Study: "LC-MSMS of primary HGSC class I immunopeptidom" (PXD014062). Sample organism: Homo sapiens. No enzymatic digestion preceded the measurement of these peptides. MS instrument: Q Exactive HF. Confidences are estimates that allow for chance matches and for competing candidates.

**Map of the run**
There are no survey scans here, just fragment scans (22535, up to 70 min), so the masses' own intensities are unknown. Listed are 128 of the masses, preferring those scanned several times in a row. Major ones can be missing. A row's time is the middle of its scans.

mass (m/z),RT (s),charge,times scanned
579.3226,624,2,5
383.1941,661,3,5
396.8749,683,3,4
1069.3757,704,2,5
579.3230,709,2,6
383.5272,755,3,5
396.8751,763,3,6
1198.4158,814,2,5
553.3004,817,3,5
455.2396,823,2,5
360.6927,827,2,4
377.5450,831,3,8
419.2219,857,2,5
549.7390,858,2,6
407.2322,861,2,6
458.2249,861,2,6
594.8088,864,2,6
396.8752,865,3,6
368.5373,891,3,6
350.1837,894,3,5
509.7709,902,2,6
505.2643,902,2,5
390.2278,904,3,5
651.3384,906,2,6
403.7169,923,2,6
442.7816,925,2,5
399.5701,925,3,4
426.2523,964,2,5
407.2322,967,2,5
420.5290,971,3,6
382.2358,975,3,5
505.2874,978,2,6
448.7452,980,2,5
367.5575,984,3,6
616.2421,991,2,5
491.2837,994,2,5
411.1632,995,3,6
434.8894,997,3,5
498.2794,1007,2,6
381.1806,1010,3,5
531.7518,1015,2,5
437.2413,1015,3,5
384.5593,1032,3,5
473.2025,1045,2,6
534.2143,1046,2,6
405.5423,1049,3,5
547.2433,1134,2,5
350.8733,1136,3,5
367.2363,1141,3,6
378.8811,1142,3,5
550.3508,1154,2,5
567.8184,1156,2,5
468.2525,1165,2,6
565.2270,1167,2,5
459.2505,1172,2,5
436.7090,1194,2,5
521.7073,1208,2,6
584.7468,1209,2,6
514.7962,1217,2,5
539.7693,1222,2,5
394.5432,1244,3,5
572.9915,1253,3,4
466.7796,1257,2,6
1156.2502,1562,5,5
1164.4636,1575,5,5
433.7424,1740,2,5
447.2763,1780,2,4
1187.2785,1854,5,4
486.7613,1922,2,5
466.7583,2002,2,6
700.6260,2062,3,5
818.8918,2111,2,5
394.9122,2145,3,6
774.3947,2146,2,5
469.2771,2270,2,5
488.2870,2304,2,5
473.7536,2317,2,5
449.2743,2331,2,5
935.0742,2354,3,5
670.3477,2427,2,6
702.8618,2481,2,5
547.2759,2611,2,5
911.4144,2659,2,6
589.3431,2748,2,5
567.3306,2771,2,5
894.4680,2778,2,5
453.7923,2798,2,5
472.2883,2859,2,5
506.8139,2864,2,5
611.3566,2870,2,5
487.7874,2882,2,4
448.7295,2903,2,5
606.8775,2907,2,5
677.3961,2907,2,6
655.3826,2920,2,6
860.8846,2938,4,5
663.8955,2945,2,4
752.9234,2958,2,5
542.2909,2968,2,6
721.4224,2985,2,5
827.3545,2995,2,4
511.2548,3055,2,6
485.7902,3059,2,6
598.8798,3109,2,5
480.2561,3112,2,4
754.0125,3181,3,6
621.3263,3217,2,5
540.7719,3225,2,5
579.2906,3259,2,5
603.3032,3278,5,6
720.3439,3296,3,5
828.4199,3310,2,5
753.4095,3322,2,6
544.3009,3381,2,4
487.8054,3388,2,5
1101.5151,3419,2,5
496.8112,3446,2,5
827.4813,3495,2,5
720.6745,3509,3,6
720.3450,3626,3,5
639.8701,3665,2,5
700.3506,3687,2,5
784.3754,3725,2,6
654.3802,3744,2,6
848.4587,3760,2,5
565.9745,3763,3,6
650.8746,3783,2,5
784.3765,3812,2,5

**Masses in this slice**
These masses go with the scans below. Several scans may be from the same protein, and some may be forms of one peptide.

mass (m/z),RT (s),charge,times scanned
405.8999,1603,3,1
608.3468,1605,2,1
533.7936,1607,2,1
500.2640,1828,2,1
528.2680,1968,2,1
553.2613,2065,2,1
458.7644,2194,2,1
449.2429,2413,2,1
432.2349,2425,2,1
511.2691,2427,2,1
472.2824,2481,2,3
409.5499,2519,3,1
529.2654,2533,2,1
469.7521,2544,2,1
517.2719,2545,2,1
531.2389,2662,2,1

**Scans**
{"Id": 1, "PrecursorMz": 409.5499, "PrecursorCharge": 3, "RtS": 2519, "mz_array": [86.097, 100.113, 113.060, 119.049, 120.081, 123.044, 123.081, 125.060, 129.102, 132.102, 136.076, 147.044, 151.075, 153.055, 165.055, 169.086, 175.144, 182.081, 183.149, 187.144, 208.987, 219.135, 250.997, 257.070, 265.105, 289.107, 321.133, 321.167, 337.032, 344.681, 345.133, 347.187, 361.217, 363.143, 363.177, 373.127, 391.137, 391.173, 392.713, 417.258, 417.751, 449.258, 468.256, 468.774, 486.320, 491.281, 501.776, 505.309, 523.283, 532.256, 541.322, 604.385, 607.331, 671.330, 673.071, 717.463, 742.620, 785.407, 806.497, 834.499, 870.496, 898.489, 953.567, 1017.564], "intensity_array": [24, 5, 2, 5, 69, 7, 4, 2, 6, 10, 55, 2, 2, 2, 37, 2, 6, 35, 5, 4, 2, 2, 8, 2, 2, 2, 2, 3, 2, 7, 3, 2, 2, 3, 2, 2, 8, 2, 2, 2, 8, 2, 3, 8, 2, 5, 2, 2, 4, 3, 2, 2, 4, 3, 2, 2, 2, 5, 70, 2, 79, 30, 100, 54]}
Potential peptides:
- RLM(+15.99)DRPIFY: almost certain, 99%
Matched peaks: 870.50 is a7+ | 120.08 is imm. F | 136.08 is imm. Y | 182.08 is y1+ | 898.49 is b7+ | 86.10 is imm. L/I | 344.68 is b5++ | 785.41 is b6+ | 523.28 is b8++ | 532.26 is b4+ | 468.26 is b4-CH4SO+ | 671.33 is b5-NH3+ | 834.50 is b7-CH4SO+

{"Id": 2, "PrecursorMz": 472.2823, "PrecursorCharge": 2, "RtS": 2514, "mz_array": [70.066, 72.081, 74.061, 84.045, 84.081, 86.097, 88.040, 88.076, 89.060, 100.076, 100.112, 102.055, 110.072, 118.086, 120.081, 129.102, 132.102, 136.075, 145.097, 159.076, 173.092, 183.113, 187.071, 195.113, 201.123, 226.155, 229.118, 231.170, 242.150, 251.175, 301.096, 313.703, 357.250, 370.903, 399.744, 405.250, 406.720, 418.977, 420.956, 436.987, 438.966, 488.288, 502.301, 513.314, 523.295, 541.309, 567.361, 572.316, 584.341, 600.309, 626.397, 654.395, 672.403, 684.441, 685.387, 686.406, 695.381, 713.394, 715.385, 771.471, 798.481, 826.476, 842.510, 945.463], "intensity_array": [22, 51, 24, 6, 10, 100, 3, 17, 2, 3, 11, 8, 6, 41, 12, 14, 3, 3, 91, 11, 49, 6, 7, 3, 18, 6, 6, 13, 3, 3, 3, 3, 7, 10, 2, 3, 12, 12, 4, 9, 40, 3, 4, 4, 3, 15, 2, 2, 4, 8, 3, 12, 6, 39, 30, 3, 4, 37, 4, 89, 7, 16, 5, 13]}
Potential peptides:
- TASPRSLLV: almost certain, 99%
Matched peaks: 86.10 is imm. L/I | 145.10 is a2+ | 771.47 is y7+ | 72.08 is imm. V | 173.09 is b2+ | 118.09 is y1+ | 684.44 is y6+ | 713.39 is b7+ | 74.06 is a1+ | 70.07 is imm. P | 201.12 is SL internal | 826.48 is b8+ | 231.17 is y2+ | 159.08 is AS internal | 600.31 is b6+ | 798.48 is a8+ | 183.11 is SL-H2O internal | 842.51 is y8+ | 695.38 is b7-H2O+ | 100.08 is y1-H2O+ | 572.32 is a6+ | 567.36 is PRSLL internal

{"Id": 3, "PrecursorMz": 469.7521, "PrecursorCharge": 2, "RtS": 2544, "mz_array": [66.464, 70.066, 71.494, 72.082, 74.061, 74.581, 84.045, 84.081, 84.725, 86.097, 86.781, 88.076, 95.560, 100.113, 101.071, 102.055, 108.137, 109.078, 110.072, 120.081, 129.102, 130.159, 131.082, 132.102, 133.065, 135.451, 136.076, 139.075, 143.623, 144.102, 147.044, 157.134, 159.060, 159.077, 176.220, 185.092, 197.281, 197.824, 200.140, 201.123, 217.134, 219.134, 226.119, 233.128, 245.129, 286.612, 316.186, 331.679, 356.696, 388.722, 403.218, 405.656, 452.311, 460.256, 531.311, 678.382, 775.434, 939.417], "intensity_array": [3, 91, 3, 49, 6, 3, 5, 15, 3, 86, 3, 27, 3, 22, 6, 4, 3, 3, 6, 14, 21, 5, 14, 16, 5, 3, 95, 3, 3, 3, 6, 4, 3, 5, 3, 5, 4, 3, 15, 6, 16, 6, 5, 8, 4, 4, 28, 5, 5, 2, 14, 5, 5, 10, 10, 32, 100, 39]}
Potential peptides:
- YPFKSPSI: almost certain, 99%
Matched peaks: 775.43 is y7+ | 136.08 is imm. Y | 70.07 is imm. P | 86.10 is imm. L/I | 678.38 is y6+ | 316.19 is y3+ | 132.10 is y1+ | 217.13 is PF-CO internal | 84.08 is imm. K-NH3 | 120.08 is imm. F | 403.22 is y4+ | 531.31 is y5+ | 460.26 is PFKS internal | 233.13 is a2+ | 219.13 is y2+ | 201.12 is y2-H2O+ | 185.09 is SP internal | 245.13 is PF internal

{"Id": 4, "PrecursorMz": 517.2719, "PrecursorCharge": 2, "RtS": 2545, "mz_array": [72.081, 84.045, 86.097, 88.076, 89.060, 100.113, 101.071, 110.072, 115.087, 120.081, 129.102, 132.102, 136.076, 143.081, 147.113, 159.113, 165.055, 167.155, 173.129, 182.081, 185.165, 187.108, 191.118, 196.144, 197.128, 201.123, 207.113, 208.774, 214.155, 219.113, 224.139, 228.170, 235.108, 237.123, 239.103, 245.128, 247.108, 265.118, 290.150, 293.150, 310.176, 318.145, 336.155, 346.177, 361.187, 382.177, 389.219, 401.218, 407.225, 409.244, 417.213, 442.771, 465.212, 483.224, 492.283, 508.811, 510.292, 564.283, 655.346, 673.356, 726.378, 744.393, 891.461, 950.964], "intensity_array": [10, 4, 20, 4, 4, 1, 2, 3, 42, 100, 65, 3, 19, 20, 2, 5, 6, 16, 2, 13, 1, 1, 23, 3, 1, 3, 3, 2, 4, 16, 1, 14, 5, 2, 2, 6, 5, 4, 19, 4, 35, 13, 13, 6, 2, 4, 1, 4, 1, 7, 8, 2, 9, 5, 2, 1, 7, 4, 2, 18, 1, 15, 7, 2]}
Potential peptides:
- AAFAYTVKY: almost certain, 99%
Matched peaks: 120.08 is imm. F | 115.09 is a2+ | 310.18 is y2+ | 191.12 is AF-CO internal | 143.08 is b2+ | 136.08 is imm. Y | 290.15 is b3+ | 673.36 is y5+ | 219.11 is AF internal | 744.39 is y6+ | 228.17 is VK internal | 182.08 is y1+ | 318.15 is AYT-H2O internal | 336.16 is AYT internal | 72.08 is imm. V | 891.46 is y7+ | 510.29 is y4+ | 409.24 is y3+ | 483.22 is FAYT internal | 235.11 is AY internal | 247.11 is YT-H2O internal | 293.15 is y2-NH3+ | 382.18 is FAY internal | 265.12 is YT internal | 201.12 is TV internal | 207.11 is AY-CO internal | 492.28 is y4-H2O+ | 237.12 is YT-CO internal | 361.19 is b4+ | 173.13 is TV-CO internal | 655.35 is y5-H2O+ | 726.38 is y6-H2O+

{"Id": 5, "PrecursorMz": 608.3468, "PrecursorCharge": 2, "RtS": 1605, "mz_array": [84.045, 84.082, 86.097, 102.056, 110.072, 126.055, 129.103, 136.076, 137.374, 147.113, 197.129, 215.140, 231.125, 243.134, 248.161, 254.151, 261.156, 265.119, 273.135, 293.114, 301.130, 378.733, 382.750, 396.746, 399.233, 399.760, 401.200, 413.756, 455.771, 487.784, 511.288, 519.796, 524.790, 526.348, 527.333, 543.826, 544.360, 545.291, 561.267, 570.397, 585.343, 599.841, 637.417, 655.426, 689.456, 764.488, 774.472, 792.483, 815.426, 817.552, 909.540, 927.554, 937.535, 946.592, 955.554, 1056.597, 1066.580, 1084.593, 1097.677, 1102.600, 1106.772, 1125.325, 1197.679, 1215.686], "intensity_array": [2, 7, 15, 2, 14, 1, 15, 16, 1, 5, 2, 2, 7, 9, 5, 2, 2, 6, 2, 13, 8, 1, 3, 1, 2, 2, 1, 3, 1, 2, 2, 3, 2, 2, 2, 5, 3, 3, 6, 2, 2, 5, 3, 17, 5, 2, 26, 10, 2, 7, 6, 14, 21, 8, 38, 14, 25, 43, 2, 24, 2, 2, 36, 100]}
Potential peptides:
- ELRKKHYEL: almost certain, 99%
Matched peaks: 1215.69 is prec+ | 1084.59 is b8+ | 955.55 is b7+ | 774.47 is b6-H2O+ | 1066.58 is b8-H2O+ | 937.54 is b7-H2O+ | 655.43 is b5+ | 136.08 is imm. Y | 86.10 is imm. L/I | 927.55 is a7+ | 110.07 is imm. H | 1056.60 is a8+ | 293.11 is YE internal | 792.48 is b6+ | 243.13 is b2+ | 301.13 is HY internal | 84.08 is imm. K-NH3 | 561.27 is y4+ | 265.12 is YE-CO internal | 543.83 is y8++ | 637.42 is b5-H2O+ | 273.14 is HY-CO internal | 84.05 is imm. E-H2O | 764.49 is a6+ | 102.06 is a1+ | 215.14 is a2+ | 527.33 is b4+ | 399.23 is b3+ | 396.75 is b6++

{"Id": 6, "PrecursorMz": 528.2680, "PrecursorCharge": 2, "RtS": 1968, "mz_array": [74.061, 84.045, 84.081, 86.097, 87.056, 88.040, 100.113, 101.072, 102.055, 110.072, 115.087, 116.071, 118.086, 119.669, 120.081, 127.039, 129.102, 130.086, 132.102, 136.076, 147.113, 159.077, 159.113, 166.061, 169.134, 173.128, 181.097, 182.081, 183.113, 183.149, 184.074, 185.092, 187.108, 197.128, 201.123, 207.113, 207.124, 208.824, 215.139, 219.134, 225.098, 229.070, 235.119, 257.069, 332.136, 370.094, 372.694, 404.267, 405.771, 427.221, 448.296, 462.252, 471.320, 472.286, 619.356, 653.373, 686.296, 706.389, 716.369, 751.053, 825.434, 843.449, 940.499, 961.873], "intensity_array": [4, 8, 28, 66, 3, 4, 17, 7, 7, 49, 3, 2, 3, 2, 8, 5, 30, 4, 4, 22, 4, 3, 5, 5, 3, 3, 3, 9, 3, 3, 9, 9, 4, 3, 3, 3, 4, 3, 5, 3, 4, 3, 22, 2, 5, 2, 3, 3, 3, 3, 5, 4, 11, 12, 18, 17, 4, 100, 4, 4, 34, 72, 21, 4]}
Potential peptides:
- DPHSFPRTV: almost certain, 99%
Matched peaks: 706.39 is y6+ | 843.45 is y7+ | 110.07 is imm. H | 825.43 is y7-H2O+ | 235.12 is PH internal | 940.50 is y8+ | 619.36 is y5+ | 472.29 is y4+ | 185.09 is a2+ | 120.08 is imm. F | 332.14 is b3-H2O+ | 207.12 is PH-CO internal | 225.10 is HS internal | 88.04 is a1+ | 74.06 is imm. T | 219.13 is y2+ | 118.09 is y1+ | 201.12 is y2-H2O+

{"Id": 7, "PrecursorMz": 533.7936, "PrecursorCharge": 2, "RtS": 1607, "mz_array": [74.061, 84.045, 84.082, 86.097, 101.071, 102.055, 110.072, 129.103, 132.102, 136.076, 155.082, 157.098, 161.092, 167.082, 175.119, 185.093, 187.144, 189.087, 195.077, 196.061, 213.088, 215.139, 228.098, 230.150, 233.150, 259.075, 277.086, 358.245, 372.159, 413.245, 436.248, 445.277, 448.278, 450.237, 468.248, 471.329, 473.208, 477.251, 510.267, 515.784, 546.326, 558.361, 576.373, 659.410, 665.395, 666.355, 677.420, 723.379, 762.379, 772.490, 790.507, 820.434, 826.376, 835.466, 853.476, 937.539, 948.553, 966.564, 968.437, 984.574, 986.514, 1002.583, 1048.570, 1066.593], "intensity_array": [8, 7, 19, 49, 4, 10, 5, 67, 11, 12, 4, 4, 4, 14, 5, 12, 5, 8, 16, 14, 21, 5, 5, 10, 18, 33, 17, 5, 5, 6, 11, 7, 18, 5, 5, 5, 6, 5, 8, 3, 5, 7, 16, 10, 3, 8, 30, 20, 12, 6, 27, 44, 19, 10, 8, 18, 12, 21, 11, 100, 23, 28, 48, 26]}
Potential peptides:
- EM(+15.99)LTKKSTL: almost certain, 99%
Matched peaks: 86.10 is imm. L/I | 259.08 is b2-H2O+ | 677.42 is y6+ | 790.51 is y7+ | 213.09 is b2-CH4SO+ | 84.08 is imm. K-NH3 | 937.54 is y8+ | 448.28 is y4+ | 233.15 is y2+ | 277.09 is b2+ | 576.37 is y5+ | 132.10 is y1+ | 102.06 is a1+ | 659.41 is y6-H2O+ | 74.06 is imm. T | 84.05 is imm. E-H2O | 558.36 is y5-H2O+ | 445.28 is TKKS internal | 473.21 is b4-H2O+ | 772.49 is y7-H2O+ | 468.25 is b8++ | 215.14 is y2-H2O+ | 372.16 is b3-H2O+ | 471.33 is LTKK internal | 358.25 is TKK internal

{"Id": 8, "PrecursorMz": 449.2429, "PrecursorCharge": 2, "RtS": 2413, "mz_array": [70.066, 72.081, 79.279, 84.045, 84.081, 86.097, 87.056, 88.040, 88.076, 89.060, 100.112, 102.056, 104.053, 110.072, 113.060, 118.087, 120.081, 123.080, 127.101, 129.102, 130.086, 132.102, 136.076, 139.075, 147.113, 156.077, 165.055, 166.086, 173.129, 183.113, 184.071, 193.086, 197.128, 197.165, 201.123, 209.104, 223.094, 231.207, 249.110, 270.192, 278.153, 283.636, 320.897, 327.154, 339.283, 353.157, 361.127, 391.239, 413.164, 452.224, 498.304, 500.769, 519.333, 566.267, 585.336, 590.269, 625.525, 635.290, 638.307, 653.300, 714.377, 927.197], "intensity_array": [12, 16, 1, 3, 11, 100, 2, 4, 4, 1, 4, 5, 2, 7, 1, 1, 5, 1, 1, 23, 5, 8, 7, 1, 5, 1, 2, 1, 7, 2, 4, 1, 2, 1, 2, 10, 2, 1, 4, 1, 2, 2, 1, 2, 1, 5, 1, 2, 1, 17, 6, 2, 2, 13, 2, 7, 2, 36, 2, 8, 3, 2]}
Potential peptides:
- HASGVNSIL: almost certain, 99%
Matched peaks: 86.10 is imm. L/I | 635.29 is b7-H2O+ | 452.22 is b5+ | 72.08 is imm. V | 566.27 is b6+ | 209.10 is b2+ | 132.10 is y1+ | 653.30 is b7+ | 110.07 is imm. H | 173.13 is SI-CO internal | 353.16 is b4+ | 201.12 is SI internal | 87.06 is imm. N | 183.11 is SI-H2O internal | 283.64 is b6++ | 327.15 is b7++

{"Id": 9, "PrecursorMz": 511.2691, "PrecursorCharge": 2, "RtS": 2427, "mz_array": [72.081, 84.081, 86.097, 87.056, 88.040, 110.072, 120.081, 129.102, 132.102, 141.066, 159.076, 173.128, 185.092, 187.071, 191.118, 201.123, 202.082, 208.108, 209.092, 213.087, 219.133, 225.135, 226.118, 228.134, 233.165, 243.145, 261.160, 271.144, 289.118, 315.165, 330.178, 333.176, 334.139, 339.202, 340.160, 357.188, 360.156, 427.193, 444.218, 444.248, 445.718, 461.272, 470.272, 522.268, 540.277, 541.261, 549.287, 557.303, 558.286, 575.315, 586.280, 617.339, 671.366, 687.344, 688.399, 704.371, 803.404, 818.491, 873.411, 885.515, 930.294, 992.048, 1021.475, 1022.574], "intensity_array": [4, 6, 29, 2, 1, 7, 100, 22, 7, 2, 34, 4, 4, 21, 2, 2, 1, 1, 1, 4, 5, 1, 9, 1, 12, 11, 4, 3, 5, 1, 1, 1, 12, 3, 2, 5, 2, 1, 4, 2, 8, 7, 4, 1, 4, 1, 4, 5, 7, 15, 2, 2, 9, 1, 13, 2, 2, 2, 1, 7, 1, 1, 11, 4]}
Potential peptides:
- DAFLNKNSI: almost certain, 99%
Matched peaks: 120.08 is imm. F | 159.08 is a2+ | 86.10 is imm. L/I | 187.07 is b2+ | 575.32 is y5+ | 688.40 is y6+ | 233.17 is FL-CO internal | 334.14 is b3+ | 243.15 is NK internal | 671.37 is y6-NH3+ | 445.72 is b8++ | 132.10 is y1+ | 558.29 is y5-NH3+ | 461.27 is y4+ | 84.08 is imm. K-NH3 | 557.30 is y5-H2O+ | 219.13 is y2+ | 357.19 is NKN internal | 470.27 is LNKN internal | 261.16 is FL internal | 444.22 is NKNS internal | 803.40 is b7+ | 444.25 is y4-NH3+ | 201.12 is y2-H2O+ | 87.06 is imm. N | 88.04 is a1+ | 228.13 is LN internal | 315.17 is y3-H2O+ | 873.41 is b8-NH3+ | 202.08 is NS internal | 330.18 is KNS internal | 333.18 is y3+

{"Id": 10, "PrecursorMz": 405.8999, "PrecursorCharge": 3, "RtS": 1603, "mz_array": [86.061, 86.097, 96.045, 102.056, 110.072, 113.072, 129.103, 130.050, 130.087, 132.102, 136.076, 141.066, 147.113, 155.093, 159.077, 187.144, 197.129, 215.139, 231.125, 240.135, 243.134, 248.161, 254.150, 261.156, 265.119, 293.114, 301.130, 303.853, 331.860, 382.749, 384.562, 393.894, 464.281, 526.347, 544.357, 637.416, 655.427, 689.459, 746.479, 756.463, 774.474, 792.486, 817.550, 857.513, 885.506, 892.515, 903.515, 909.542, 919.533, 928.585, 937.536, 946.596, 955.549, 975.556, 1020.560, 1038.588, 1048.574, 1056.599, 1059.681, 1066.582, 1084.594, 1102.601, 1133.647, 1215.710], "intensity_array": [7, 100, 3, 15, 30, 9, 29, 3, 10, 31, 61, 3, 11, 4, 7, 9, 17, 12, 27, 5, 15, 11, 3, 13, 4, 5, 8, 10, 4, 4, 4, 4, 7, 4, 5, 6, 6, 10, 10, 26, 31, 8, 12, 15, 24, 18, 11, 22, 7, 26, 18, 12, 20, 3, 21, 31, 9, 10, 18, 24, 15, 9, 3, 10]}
The same neutral mass as scan 5, in a different charge state and at about the same time. The peaks in common include scan 5's b2+, b5+, b6+, b7+ and b8+.
Potential peptides:
- ELRKKHYEL: almost certain, 98%
Matched peaks: 86.10 is imm. L/I | 136.08 is imm. Y | 132.10 is y1+ | 774.47 is b6-H2O+ | 110.07 is imm. H | 1066.58 is b8-H2O+ | 955.55 is b7+ | 937.54 is b7-H2O+ | 102.06 is a1+ | 243.13 is b2+ | 1084.59 is b8+ | 215.14 is a2+ | 1056.60 is a8+ | 301.13 is HY internal | 792.49 is b6+ | 655.43 is b5+ | 637.42 is b5-H2O+ | 293.11 is YE internal | 265.12 is YE-CO internal
Probably co-isolated: GTIEKSKLITK/3 at m/z 406.59, with 147.11 is y1+ | 159.08 is b2+ | 248.16 is y2+ | 689.46 is y6+ | 817.55 is y7+ | 857.51 is b8+ | 946.60 is y8+ | 1059.68 is y9+

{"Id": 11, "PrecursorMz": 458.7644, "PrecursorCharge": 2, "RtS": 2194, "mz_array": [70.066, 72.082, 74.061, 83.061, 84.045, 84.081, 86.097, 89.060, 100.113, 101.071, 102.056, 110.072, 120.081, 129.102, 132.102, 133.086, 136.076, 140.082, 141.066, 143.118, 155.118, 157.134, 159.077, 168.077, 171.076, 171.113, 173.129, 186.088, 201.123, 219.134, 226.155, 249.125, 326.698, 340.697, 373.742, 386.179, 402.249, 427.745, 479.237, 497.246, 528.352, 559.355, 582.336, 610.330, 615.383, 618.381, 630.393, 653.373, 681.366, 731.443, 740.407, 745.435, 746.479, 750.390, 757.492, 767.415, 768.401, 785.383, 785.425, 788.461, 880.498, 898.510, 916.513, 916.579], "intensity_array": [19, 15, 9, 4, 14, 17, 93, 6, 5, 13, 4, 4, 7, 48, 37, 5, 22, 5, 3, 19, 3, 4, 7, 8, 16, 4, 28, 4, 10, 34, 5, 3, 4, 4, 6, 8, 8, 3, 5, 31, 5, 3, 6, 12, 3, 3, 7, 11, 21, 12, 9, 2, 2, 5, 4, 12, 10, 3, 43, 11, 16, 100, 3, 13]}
Potential peptides:
- QGTARLASL: almost certain, 99%
Matched peaks: 86.10 is imm. L/I | 785.43 is b8+ | 132.10 is y1+ | 219.13 is y2+ | 497.25 is b5-NH3+ | 681.37 is b7-NH3+ | 84.05 is imm. Q-NH3 | 101.07 is a1+ | 731.44 is y7+ | 610.33 is b6-NH3+ | 767.42 is b8-H2O+ | 788.46 is y8+ | 768.40 is b8-NH3+ | 201.12 is y2-H2O+ | 74.06 is imm. T | 168.08 is b2-H2O+ | 159.08 is GT internal | 630.39 is y6+ | 340.70 is b7-H2O++ | 186.09 is b2+ | 141.07 is GT-H2O internal | 249.13 is b5-NH3++ | 559.36 is y5+

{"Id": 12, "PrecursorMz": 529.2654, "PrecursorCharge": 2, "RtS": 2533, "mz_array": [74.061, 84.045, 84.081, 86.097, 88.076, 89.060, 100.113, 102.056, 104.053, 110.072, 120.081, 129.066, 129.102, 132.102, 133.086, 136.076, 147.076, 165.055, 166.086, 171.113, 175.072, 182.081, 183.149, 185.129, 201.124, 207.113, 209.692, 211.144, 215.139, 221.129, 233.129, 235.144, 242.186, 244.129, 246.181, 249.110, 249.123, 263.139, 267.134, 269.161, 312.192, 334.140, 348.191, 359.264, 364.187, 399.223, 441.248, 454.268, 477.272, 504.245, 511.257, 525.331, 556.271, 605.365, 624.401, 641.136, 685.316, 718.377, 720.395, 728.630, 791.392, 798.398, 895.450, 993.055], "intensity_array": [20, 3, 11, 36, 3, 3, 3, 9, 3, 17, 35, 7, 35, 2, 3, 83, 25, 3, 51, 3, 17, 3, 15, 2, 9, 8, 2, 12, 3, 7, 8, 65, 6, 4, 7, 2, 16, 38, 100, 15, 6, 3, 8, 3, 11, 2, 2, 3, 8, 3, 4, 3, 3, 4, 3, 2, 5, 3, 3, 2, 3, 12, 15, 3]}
Potential peptides:
- SSYDKPITF: highly likely, 85%
- something unlisted: less likely, 15%
Matched peaks: 267.13 is y2+ | 136.08 is imm. Y | 166.09 is y1+ | 86.10 is imm. L/I | 120.08 is imm. F | 147.08 is a2+ | 74.06 is imm. T | 175.07 is b2+ | 249.12 is y2-H2O+ | 183.15 is PI-CO internal | 211.14 is PI internal | 84.08 is imm. K-NH3 | 477.27 is y4+ | 312.19 is PIT internal | 244.13 is DK internal | 605.37 is y5+ | 720.40 is y6+ | 791.39 is b7+ | 215.14 is IT internal | 504.25 is YDKP internal | 454.27 is DKPI internal

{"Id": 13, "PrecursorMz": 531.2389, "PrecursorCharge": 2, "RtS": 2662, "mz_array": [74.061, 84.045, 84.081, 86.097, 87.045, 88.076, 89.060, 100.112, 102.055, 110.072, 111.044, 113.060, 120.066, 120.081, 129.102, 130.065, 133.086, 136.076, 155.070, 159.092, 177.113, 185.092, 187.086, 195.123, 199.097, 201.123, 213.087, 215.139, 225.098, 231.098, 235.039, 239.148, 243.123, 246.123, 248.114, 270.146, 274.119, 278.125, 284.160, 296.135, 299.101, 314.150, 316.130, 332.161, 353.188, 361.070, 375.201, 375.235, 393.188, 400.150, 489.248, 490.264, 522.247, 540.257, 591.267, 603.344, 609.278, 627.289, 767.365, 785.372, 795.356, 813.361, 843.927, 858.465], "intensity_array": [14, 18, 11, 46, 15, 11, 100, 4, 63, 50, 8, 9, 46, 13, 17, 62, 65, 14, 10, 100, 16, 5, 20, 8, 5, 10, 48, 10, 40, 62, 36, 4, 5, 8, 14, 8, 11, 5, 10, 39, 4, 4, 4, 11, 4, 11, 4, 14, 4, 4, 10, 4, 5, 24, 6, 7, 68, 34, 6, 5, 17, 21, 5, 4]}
Potential peptides:
- HSAPFSWET: almost certain, 99%
Matched peaks: 159.09 is imm. W | 609.28 is b6-H2O+ | 102.06 is y1-H2O+ | 231.10 is y2-H2O+ | 110.07 is imm. H | 120.07 is y1+ | 225.10 is b2+ | 296.14 is b3+ | 627.29 is b6+ | 540.26 is b5+ | 813.36 is b7+ | 84.05 is imm. E-H2O | 795.36 is b7-H2O+ | 74.06 is imm. T | 120.08 is imm. F | 332.16 is PFS internal | 274.12 is SW internal | 246.12 is SW-CO internal | 785.37 is a7+ | 278.13 is b3-H2O+ | 522.25 is b5-H2O+ | 393.19 is b4+ | 316.13 is WE internal | 314.15 is b6++

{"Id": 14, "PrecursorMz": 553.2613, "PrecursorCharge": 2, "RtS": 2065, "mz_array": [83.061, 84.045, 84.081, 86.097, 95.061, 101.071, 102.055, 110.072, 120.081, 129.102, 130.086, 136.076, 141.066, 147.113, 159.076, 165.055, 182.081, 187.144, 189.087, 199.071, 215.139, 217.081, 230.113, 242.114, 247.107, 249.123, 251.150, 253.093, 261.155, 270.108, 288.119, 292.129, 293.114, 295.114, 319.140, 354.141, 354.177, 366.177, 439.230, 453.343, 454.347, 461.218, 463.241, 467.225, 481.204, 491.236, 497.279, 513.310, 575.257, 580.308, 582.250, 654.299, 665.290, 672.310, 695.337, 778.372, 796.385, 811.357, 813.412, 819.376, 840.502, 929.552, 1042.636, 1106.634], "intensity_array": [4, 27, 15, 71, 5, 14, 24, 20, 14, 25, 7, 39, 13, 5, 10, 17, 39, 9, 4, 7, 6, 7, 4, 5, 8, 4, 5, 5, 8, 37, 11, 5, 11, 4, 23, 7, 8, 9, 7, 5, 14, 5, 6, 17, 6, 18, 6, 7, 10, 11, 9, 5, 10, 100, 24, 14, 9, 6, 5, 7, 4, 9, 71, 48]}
Potential peptides:
- ITDHLDTQY: almost certain, 98%
Matched peaks: 86.10 is imm. L/I | 136.08 is imm. Y | 182.08 is y1+ | 84.05 is imm. Q-NH3 | 695.34 is b6+ | 110.07 is imm. H | 467.23 is b4+ | 101.07 is imm. Q | 778.37 is b7-H2O+ | 293.11 is y2-NH3+ | 580.31 is b5+ | 366.18 is DHL internal | 796.39 is b7+ | 187.14 is a2+ | 439.23 is a4+ | 354.14 is TDH internal | 215.14 is b2+ | 481.20 is DHLD internal | 292.13 is y2-H2O+
Probably co-isolated: ASEFPGAQHY/2 at m/z 553.75, with 159.08 is b2+ | 288.12 is b3+ | 319.14 is y2+ | 575.26 is y5+ | 672.31 is y6+ | 819.38 is y7+

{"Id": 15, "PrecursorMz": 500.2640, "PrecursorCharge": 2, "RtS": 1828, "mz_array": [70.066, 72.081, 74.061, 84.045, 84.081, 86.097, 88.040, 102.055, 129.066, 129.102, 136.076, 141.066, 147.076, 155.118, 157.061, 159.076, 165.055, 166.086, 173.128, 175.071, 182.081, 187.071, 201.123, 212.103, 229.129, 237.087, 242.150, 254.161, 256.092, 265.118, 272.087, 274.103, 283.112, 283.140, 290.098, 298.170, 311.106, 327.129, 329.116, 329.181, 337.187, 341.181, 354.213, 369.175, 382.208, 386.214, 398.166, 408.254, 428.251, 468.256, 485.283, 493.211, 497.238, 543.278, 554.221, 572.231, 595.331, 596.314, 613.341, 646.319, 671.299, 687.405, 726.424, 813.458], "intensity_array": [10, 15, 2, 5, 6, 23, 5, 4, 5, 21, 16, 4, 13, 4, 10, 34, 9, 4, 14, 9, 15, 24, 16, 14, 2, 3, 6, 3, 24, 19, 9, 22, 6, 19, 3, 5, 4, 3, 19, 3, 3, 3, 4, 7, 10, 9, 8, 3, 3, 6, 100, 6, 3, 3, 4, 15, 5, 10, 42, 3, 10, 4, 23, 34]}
Potential peptides:
- DASLQPRNV: almost certain, 99%
Matched peaks: 485.28 is y4+ | 613.34 is y5+ | 159.08 is a2+ | 813.46 is y7+ | 187.07 is b2+ | 256.09 is b3-H2O+ | 86.10 is imm. L/I | 726.42 is y6+ | 274.10 is b3+ | 201.12 is SL internal | 72.08 is imm. V | 173.13 is SL-CO internal | 70.07 is imm. P | 596.31 is y5-NH3+ | 369.18 is b4-H2O+ | 242.15 is LQ internal | 468.26 is y4-NH3+ | 88.04 is a1+ | 84.05 is imm. Q-NH3 | 497.24 is b5-H2O+ | 254.16 is PR internal | 329.18 is SLQ internal

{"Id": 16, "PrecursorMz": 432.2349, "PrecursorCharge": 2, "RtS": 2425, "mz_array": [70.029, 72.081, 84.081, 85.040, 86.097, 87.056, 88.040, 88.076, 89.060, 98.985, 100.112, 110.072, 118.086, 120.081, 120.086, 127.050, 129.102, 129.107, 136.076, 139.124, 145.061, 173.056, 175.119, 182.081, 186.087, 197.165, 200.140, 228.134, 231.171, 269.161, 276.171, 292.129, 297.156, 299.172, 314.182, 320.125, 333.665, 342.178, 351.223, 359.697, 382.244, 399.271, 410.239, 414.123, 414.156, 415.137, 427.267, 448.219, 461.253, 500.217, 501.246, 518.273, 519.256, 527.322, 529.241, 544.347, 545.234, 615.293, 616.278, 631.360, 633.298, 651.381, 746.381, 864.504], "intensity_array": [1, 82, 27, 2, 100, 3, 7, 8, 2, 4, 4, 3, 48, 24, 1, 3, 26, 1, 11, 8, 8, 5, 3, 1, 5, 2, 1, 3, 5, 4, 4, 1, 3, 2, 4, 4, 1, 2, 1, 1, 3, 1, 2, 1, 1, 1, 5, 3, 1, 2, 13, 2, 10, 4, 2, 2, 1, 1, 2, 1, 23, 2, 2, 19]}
Potential peptides:
- DGFKANLV: highly likely, 90%
Matched peaks: 86.10 is imm. L/I | 72.08 is imm. V | 118.09 is y1+ | 84.08 is imm. K-NH3 | 120.08 is imm. F | 633.30 is b6+ | 501.25 is b5-H2O+ | 519.26 is b5+ | 145.06 is a2+ | 88.04 is a1+ | 173.06 is b2+ | 186.09 is AN internal | 231.17 is y2+ | 427.27 is KANL internal | 314.18 is KAN internal | 320.13 is b3+ | 527.32 is y5-NH3+ | 276.17 is FK internal | 87.06 is imm. N | 448.22 is b4+ | 228.13 is NL internal | 746.38 is b7+ | 616.28 is b6-NH3+ | 544.35 is y5+ | 299.17 is ANL internal | 200.14 is KA internal | 615.29 is b6-H2O+ | 461.25 is FKAN internal | 292.13 is a3+

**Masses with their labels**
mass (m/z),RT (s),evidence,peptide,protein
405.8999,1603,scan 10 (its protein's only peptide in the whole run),ELRKKHYEL,HIP1 (rests on one peptide)
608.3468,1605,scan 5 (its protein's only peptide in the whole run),ELRKKHYEL,HIP1 (rests on one peptide)
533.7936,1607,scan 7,EM(+15.99)LTKKSTL,SF3A3
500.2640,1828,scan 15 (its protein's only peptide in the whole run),DASLQPRNV,RNF114 (rests on one peptide)
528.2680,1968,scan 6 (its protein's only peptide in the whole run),DPHSFPRTV,NSMCE4A (rests on one peptide)
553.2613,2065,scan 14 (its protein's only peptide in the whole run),ITDHLDTQY,ZZEF1 (rests on one peptide)
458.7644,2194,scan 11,QGTARLASL,MATR3
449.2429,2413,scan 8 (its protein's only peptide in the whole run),HASGVNSIL,KIF13A (rests on one peptide)
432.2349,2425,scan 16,DGFKANLV,SCP2
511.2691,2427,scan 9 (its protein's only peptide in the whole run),DAFLNKNSI,ABCA1 (rests on one peptide)
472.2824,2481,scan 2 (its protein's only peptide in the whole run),TASPRSLLV,COL9A2 (rests on one peptide)
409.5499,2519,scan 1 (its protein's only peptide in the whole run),RLM(+15.99)DRPIFY,GALNS (rests on one peptide)
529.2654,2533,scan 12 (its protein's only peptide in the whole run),SSYDKPITF,RALGAPB (rests on one peptide)
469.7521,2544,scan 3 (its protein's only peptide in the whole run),YPFKSPSI,UBE2H (rests on one peptide)
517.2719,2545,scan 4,AAFAYTVKY,UBE2J2
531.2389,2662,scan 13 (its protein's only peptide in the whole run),HSAPFSWET,C1orf198 (rests on one peptide)